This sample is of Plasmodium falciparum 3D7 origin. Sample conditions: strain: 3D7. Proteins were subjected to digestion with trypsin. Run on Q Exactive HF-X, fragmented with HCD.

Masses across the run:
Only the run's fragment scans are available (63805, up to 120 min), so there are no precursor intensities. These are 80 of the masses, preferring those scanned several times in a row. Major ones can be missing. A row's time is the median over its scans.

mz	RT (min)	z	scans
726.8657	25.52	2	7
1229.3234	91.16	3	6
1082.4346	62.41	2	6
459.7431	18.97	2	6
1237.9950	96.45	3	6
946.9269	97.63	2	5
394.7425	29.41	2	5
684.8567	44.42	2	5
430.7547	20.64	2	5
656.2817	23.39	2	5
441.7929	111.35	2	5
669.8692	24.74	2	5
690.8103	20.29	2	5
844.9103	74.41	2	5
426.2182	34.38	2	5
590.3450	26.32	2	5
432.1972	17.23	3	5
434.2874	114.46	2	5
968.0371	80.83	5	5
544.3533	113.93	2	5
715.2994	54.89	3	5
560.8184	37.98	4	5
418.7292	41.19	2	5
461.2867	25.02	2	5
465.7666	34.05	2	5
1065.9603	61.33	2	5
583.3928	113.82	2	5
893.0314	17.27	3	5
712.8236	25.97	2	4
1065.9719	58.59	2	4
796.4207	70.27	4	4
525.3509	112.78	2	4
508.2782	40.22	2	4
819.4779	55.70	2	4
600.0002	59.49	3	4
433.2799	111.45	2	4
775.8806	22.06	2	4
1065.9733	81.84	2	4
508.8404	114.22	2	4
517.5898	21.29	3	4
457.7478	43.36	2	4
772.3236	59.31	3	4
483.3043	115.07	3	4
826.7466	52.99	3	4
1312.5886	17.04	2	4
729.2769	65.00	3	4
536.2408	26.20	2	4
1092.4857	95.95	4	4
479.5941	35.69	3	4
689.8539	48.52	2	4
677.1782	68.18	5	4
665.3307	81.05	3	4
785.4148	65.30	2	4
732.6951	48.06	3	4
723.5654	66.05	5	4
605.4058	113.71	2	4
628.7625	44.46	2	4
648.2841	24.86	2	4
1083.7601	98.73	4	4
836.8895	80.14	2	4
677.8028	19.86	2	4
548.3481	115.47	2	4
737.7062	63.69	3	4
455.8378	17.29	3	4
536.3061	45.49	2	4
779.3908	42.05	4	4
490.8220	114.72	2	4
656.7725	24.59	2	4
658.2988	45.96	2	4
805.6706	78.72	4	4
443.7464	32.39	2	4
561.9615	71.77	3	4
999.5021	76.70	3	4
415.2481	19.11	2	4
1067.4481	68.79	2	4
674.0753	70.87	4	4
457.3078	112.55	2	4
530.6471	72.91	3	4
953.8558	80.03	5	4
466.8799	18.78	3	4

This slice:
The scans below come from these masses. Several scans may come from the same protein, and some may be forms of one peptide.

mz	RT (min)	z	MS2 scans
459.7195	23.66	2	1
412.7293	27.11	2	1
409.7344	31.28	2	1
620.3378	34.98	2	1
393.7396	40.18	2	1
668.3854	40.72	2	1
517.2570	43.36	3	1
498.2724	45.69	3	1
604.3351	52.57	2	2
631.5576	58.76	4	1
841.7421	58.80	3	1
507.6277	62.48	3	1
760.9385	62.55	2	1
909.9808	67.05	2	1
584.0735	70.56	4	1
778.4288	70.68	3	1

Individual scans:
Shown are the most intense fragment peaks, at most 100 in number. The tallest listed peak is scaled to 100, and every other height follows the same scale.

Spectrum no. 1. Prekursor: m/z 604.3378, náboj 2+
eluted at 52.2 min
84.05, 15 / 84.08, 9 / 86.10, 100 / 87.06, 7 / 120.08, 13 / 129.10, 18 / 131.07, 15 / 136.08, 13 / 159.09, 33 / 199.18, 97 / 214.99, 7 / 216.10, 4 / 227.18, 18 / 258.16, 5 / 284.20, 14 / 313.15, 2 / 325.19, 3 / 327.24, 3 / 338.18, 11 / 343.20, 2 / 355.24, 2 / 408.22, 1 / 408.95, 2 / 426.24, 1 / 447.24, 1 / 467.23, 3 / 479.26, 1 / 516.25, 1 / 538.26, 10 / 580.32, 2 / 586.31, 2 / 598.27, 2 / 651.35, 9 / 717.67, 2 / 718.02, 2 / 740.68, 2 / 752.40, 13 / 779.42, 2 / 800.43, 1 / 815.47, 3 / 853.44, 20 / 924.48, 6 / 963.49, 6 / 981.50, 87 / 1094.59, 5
Assignment: LIGATTIAEYR
Probability: 99%
What each peak is:
84.05  imm(E-H2O)
86.10  imm(L/I)
136.08  imm(Y)
199.18  a2
227.18  b2
284.20  b3
327.24  a4
338.18  y2
343.20  int IGAT
355.24  b4
467.23  y3
538.26  y4
651.35  y5
752.40  y6
853.44  y7
924.48  y8
963.49  y9-H2O
981.50  y9
1094.59  y10

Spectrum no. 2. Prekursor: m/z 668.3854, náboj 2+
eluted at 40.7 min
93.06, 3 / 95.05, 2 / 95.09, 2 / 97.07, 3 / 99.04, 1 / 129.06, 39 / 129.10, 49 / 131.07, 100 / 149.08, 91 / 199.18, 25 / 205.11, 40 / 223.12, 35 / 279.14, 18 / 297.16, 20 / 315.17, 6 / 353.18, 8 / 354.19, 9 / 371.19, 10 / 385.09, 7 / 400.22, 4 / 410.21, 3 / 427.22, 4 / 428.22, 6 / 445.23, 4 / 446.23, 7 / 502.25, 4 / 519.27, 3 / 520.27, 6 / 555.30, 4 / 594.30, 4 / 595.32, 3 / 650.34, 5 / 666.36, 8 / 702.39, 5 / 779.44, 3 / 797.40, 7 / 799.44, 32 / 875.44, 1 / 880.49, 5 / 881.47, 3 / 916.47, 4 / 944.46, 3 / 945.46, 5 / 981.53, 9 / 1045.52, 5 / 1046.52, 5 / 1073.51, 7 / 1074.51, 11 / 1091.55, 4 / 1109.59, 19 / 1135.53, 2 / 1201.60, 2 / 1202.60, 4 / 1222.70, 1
Relative to scan 1, the neutral mass is about 128.10 Da heavier. Moved by the same mass: that scan's y3 to 595.32 (y4 here), y4 to 666.36 (y5 here), y5 to 779.44 (y6 here), y6 to 880.49 (y7 here), y7 to 981.53 (y8 here).
Assignment: LIGATTIAEYRK
Probability: 90%
What each peak is:
129.10  y1-H2O
199.18  a2
555.30  y10++
595.32  y4
666.36  y5
779.44  y6
880.49  y7
981.53  y8
1109.59  y10

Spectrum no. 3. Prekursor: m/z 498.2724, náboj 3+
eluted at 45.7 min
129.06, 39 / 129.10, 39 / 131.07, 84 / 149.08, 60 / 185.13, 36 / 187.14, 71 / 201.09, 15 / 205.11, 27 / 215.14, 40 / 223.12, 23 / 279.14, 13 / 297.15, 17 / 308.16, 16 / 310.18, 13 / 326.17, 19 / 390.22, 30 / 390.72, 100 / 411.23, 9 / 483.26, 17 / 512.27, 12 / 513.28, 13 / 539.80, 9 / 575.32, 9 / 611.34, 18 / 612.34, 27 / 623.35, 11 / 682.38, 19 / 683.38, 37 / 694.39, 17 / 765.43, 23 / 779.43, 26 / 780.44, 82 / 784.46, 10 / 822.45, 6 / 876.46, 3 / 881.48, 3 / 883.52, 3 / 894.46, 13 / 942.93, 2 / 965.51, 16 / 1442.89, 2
Assignment: ETLALAEAAANKYK
Probability: 99%
What each peak is:
129.10  y1-H2O
310.18  y2
326.17  b3-H2O
483.26  y9++
539.80  y10++
575.32  y11++
623.35  y5
682.38  y13++
694.39  y6
765.43  y7
876.46  y8-H2O
894.46  y8
965.51  y9

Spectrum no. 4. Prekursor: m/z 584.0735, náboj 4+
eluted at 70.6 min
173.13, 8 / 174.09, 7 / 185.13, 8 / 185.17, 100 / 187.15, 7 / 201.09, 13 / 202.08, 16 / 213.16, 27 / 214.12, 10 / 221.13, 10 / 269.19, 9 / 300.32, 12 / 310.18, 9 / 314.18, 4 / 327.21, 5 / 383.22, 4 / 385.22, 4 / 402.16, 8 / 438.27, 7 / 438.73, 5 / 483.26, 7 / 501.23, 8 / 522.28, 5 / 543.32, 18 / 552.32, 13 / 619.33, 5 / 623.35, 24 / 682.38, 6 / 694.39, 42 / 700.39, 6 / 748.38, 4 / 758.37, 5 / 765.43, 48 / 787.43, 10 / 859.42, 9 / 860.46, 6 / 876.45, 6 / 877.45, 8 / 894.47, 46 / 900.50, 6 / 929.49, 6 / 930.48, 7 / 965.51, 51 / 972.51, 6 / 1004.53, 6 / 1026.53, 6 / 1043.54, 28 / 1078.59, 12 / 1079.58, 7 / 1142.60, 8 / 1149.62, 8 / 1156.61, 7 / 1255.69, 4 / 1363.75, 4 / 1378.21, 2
Relative to scan 3, the neutral mass is about 840.47 Da heavier. The peaks in common include that scan's y2, y5, y6, y7, y8, y9, y9++ and y13++.
Assignment: IVNSAEVKETLALAEAAANKYK
Probability: 99%
What each peak is:
174.09  int NS-CO
185.13  int LA
185.17  a2
201.09  int AE
202.08  int NS
213.16  b2
214.12  int VN
310.18  y2
327.21  b3
383.22  y7++
385.22  int AANK
402.16  int NSAE
438.27  y3
438.73  y8-H2O++
483.26  y9++
552.32  y4
623.35  y5
682.38  y13++
694.39  y6
765.43  y7
876.45  y8-H2O
877.45  y8-NH3
894.47  y8
965.51  y9
1078.59  y10
1149.62  y11
1255.69  b12
1363.75  y13

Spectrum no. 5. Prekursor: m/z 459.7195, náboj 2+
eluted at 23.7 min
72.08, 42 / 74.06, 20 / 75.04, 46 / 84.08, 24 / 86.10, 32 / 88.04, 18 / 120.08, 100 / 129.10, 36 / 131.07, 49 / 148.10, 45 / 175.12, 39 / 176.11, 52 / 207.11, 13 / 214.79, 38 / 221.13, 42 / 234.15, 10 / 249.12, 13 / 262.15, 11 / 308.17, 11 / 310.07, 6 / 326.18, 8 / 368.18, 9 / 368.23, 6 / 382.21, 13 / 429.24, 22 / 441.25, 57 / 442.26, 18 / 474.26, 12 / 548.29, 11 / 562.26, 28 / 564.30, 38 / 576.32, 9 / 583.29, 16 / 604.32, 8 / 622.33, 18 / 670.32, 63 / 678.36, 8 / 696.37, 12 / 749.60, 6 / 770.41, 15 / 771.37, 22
Assignment: FTSGTSYR
Probability: 95%
What each peak is:
74.06  imm(T)
120.08  imm(F)
175.12  y1
221.13  a2
249.12  b2
583.29  y5
670.32  y6
771.37  y7

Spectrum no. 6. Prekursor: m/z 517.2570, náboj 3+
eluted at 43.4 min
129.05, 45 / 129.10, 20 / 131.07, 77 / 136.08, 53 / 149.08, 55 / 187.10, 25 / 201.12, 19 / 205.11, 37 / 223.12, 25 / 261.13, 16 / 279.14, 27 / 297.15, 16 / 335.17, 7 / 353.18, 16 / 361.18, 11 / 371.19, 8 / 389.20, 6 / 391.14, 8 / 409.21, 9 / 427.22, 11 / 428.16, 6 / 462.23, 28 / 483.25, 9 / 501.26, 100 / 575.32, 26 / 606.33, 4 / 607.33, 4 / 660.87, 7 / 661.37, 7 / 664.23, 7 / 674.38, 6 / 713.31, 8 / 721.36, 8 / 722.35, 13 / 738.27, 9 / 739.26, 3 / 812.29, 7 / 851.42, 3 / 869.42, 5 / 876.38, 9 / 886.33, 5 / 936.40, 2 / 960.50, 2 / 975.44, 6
Assignment: KYYEEYVITGER
Probability: 90%
What each peak is:
136.08  imm(Y)
361.18  y3
462.23  y4
575.32  y5
674.38  y6
713.31  b5
876.38  b6
975.44  b7

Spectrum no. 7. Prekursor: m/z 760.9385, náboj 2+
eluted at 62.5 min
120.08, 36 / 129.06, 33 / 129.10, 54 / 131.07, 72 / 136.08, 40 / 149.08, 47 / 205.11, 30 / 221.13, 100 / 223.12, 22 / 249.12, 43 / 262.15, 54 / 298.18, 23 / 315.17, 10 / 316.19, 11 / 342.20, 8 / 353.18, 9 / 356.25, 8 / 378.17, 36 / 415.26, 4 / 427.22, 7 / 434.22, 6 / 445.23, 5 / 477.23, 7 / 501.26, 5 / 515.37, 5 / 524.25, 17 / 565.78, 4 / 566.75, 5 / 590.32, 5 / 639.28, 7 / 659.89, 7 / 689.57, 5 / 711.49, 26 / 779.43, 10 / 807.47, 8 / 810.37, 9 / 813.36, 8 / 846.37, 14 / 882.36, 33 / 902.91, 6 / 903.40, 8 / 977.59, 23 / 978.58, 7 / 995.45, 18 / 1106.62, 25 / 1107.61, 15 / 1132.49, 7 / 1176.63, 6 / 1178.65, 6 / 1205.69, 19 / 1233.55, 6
Assignment: TTIVEGLVYRIEK
Probability: 90%
What each peak is:
129.10  y1-H2O
136.08  imm(Y)
298.18  b3-H2O
316.19  b3
415.26  b4
659.89  y11++
807.47  y6
977.59  y8
1106.62  y9
1205.69  y10

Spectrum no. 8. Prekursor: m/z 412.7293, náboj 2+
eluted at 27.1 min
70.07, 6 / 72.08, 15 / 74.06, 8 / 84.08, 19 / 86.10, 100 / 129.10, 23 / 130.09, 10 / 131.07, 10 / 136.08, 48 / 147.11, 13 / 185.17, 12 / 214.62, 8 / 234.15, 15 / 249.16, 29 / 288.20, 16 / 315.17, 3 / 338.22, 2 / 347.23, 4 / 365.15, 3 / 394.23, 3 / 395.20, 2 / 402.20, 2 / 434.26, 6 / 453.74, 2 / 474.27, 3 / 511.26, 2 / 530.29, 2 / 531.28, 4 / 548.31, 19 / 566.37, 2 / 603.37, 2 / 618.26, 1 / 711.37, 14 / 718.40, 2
Assignment: LYNSLSK
Probability: 98%
What each peak is:
84.08  imm(K-NH3)
86.10  imm(L/I)
129.10  y1-H2O
130.09  y1-NH3
136.08  imm(Y)
147.11  y1
234.15  y2
249.16  a2
315.17  int NSL
347.23  y3
365.15  int YNS
402.20  int NSLS
434.26  y4
530.29  y5-H2O
531.28  y5-NH3
548.31  y5
711.37  y6

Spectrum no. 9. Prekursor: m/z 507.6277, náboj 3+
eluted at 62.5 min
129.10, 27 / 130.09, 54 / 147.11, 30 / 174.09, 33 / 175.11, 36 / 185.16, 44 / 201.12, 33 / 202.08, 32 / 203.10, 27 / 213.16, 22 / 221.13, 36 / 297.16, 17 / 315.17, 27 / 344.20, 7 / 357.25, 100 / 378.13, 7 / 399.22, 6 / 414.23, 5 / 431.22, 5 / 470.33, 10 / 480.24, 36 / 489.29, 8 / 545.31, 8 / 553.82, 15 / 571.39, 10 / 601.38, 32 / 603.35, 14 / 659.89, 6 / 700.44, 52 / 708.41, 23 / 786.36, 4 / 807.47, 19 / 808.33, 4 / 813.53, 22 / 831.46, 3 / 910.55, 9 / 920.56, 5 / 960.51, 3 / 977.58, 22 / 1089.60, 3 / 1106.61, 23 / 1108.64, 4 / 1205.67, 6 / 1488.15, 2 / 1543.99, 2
The same neutral mass as scan 7, at another charge and at about the same time. The peaks in common include that scan's y6, y8, y9, y10 and y11++.
Assignment: TTIVEGLVYRIEK
Probability: 99%
What each peak is:
129.10  y1-H2O
130.09  y1-NH3
147.11  y1
175.11  a2
203.10  b2
399.22  int IVEG
489.29  y8++
553.82  y9++
603.35  y10++
659.89  y11++
708.41  y5
807.47  y6
920.56  y7
977.58  y8
1089.60  y9-NH3
1106.61  y9
1205.67  y10

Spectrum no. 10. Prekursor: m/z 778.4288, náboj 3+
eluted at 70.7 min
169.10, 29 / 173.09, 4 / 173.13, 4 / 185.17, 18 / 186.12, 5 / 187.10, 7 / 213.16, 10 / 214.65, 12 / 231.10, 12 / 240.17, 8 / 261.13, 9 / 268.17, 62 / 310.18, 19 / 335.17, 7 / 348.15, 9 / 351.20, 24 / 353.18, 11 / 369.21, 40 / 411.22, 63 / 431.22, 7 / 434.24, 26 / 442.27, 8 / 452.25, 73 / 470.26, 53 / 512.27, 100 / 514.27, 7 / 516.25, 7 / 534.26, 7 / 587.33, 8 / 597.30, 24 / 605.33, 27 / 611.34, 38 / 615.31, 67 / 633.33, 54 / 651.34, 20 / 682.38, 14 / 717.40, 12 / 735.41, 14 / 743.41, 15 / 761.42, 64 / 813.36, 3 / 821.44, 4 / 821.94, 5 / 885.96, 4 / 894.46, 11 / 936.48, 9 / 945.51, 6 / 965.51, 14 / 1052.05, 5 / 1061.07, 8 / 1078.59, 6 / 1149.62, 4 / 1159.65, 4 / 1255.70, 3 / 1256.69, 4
Same neutral mass as scan 4, in a different charge state and at about the same time. Recurring here: scan 4's b2, b12, y2, y8, y9, y10, y11 and y13++.
Assignment: IVNSAEVKETLALAEAAANKYK
Probability: 90%
What each peak is:
185.17  a2
213.16  b2
310.18  y2
682.38  y13++
894.46  y8
965.51  y9
1052.05  y20-H2O++
1061.07  y20++
1078.59  y10
1149.62  y11
1255.70  b12

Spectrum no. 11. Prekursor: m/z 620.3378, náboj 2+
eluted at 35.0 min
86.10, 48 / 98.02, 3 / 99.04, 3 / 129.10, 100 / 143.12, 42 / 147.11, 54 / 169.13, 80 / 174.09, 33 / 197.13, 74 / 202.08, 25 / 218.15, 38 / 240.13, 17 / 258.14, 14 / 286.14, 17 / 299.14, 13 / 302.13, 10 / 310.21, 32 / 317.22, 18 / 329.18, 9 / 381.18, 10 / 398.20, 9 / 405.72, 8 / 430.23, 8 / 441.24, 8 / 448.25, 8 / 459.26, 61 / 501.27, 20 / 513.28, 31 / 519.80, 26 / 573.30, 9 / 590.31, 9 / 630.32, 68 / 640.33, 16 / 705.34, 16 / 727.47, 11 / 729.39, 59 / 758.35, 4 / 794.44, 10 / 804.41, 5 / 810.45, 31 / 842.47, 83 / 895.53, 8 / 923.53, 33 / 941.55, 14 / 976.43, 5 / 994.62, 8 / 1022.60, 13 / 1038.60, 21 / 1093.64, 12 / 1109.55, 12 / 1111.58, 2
Assignment: NSPVLVGNPGTGK
Probability: 99%
What each peak is:
86.10  imm(L/I)
129.10  y1-H2O
147.11  y1
169.13  int PV-CO
174.09  a2
197.13  int PV
202.08  b2
299.14  b3
310.21  int PVL
381.18  b4-NH3
398.20  b4
441.24  y5-H2O
459.26  y5
519.80  y11++
573.30  y6
630.32  y7
729.39  y8
842.47  y9
923.53  y10-H2O
941.55  y10
1038.60  y11
Further peaks fit a co-eluting peptide: LRQDPSLIVAK/2 at m/z 620.37, with y2 218.15, y3 317.22, b4 513.28, y7 727.47, b7 810.45, b9 1022.60, b10 1093.64

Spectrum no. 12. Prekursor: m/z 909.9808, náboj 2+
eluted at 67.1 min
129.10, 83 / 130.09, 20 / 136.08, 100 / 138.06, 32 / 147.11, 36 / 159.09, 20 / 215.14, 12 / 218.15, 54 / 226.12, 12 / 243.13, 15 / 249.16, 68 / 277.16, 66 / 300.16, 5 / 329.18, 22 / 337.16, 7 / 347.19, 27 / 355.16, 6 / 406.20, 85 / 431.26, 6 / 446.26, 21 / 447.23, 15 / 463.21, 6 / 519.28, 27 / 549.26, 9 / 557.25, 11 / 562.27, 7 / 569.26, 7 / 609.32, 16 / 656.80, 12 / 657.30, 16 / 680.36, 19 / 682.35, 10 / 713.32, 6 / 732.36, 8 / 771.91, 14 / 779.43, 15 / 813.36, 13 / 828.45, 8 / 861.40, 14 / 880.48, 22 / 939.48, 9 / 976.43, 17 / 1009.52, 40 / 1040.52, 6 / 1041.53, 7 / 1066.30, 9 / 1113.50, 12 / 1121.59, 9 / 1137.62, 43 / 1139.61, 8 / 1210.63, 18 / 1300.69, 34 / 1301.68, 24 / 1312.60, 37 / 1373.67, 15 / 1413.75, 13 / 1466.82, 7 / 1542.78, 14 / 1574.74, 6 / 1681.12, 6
Assignment: YLELYKETVAYVEAK
Probability: 99%
What each peak is:
129.10  y1-H2O
130.09  y1-NH3
136.08  imm(Y)
147.11  y1
215.14  int LE-CO
218.15  y2
243.13  int LE
249.16  a2
277.16  b2
300.16  int VEA
329.18  y3-H2O
347.19  y3
406.20  b3
446.26  y4
519.28  b4
609.32  y5
680.36  y6
682.35  b5
771.91  y13++
779.43  y7
828.45  y14++
880.48  y8
939.48  b7
1009.52  y9
1040.52  b8
1041.53  b8 M+1
1121.59  b9-H2O
1137.62  y10
1139.61  b9
1210.63  b10
1300.69  y11
1413.75  y12
1542.78  y13

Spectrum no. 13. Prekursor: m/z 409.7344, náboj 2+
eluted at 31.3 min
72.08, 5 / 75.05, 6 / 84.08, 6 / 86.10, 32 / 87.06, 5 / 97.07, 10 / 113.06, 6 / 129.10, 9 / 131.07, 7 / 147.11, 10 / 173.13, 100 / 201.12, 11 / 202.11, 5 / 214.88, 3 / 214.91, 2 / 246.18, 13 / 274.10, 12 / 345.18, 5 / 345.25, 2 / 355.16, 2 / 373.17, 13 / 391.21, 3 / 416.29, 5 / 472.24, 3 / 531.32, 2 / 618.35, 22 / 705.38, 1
Assignment: SLSDAVVK
Probability: 99%
What each peak is:
72.08  imm(V)
84.08  imm(K-NH3)
86.10  imm(L/I)
129.10  y1-H2O
147.11  y1
173.13  a2
201.12  b2
246.18  y2
274.10  int SDA
345.25  y3
373.17  int SDAV
416.29  y4
531.32  y5
618.35  y6

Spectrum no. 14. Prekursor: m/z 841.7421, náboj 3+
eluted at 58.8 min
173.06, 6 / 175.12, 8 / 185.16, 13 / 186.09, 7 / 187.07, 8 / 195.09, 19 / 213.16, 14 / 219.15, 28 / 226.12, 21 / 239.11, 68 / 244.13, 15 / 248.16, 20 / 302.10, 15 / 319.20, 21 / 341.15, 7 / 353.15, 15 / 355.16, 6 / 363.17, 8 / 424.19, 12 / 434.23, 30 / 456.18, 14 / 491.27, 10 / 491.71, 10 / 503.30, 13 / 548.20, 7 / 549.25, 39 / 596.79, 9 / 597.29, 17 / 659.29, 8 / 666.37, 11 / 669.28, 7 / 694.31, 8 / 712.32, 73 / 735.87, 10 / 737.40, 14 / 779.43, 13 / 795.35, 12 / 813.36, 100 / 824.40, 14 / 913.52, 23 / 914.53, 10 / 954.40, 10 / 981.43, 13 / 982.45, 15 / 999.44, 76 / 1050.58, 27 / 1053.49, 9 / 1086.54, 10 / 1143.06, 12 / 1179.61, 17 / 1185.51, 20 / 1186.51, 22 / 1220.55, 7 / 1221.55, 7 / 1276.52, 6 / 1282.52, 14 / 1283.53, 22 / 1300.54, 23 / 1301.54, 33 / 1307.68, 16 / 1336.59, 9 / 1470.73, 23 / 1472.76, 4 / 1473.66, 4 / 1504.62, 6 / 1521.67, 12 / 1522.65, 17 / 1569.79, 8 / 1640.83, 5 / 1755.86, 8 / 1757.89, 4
Assignment: THNAMNVDAVYQEHVSYIYLR
Probability: 99%
What each peak is:
175.12  y1
239.11  b2
353.15  b3
424.19  b4
669.28  b6
735.87  y11++
913.52  y7
954.40  b9
1050.58  y8
1053.49  b10
1143.06  y19++
1179.61  y9
1307.68  y10
1470.73  y11
1473.66  b13
1569.79  y12
1640.83  y13
1755.86  y14

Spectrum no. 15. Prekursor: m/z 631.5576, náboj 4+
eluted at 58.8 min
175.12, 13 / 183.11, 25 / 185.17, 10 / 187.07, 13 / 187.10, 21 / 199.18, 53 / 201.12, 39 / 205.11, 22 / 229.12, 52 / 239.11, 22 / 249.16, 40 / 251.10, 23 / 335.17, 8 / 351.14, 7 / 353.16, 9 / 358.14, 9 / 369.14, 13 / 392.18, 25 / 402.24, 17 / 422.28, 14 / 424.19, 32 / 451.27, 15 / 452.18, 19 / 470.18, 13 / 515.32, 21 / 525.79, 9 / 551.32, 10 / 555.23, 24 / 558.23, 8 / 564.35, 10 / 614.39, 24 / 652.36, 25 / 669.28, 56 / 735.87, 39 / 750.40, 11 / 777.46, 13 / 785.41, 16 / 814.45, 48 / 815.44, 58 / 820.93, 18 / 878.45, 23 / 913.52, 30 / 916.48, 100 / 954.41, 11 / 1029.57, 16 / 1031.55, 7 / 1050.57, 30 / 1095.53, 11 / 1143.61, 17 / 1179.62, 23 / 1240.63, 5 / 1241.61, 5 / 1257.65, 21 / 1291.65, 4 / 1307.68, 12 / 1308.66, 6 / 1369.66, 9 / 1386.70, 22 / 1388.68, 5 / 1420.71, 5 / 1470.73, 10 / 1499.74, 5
Same neutral mass as scan 14, in a different charge state and at about the same time. Shared peaks include that scan's b9, y1, y7, y8, y9, y10, y11 and y11++.
Assignment: THNAMNVDAVYQEHVSYIYLR
Probability: 99%
What each peak is:
175.12  y1
239.11  b2
353.16  b3
424.19  b4
451.27  y3
525.79  y8++
555.23  b5
558.23  int YQEH
564.35  y4
669.28  b6
735.87  y11++
785.41  y12++
814.45  y6
820.93  y13++
913.52  y7
954.41  b9
1050.57  y8
1179.62  y9
1307.68  y10
1470.73  y11

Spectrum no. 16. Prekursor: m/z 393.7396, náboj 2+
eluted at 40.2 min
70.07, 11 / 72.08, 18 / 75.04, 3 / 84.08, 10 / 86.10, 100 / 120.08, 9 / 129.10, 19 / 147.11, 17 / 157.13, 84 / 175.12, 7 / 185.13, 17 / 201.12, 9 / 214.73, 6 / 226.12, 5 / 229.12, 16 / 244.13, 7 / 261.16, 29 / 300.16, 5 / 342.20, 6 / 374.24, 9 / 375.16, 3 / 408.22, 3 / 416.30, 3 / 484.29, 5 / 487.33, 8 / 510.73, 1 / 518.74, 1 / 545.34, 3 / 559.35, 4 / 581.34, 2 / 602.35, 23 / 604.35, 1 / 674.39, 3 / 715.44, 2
Assignment: AIDLLNK
Probability: 99%
What each peak is:
84.08  imm(K-NH3)
86.10  imm(L/I)
129.10  y1-H2O
147.11  y1
157.13  a2
185.13  b2
201.12  int ID-CO
229.12  int ID
244.13  y2-NH3
261.16  y2
300.16  b3
342.20  int IDL
374.24  y3
487.33  y4
602.35  y5
715.44  y6

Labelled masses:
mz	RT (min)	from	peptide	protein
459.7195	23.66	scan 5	FTSGTSYR	Heat shock protein 101 (Q8IIJ8)
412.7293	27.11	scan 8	LYNSLSK	Heat shock protein 101 (Q8IIJ8)
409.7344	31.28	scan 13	SLSDAVVK	Heat shock protein 101 (Q8IIJ8)
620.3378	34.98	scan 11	NSPVLVGNPGTGK	Heat shock protein 101 (Q8IIJ8)
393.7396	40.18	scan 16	AIDLLNK	Heat shock protein 101 (Q8IIJ8)
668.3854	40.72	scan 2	LIGATTIAEYRK	Heat shock protein 101 (Q8IIJ8)
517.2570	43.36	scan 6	KYYEEYVITGER	Heat shock protein 101 (Q8IIJ8)
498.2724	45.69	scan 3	ETLALAEAAANKYK	Heat shock protein 101 (Q8IIJ8)
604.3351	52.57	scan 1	LIGATTIAEYR	Heat shock protein 101 (Q8IIJ8)
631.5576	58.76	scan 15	THNAMNVDAVYQEHVSYIYLR	Heat shock protein 101 (Q8IIJ8)
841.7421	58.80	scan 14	THNAMNVDAVYQEHVSYIYLR	Heat shock protein 101 (Q8IIJ8)
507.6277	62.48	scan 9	TTIVEGLVYRIEK	Heat shock protein 101 (Q8IIJ8)
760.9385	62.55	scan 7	TTIVEGLVYRIEK	Heat shock protein 101 (Q8IIJ8)
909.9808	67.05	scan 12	YLELYKETVAYVEAK	Heat shock protein 101 (Q8IIJ8)
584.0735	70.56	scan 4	IVNSAEVKETLALAEAAANKYK	Heat shock protein 101 (Q8IIJ8)
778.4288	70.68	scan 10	IVNSAEVKETLALAEAAANKYK	Heat shock protein 101 (Q8IIJ8)

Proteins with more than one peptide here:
- Scans 1, 2, 3, 4, 5, 6, 7, 8, 9, 10, 11, 12, 13, 14, 15 and 16: 13 peptides of Heat shock protein 101 (PF3D7_1116800, Q8IIJ8). These scans cover residues 112-133, 229-254, 274-281, 339-350, 419-425, 486-497, 540-575, 595-601 and 612-619 of its 906 residues.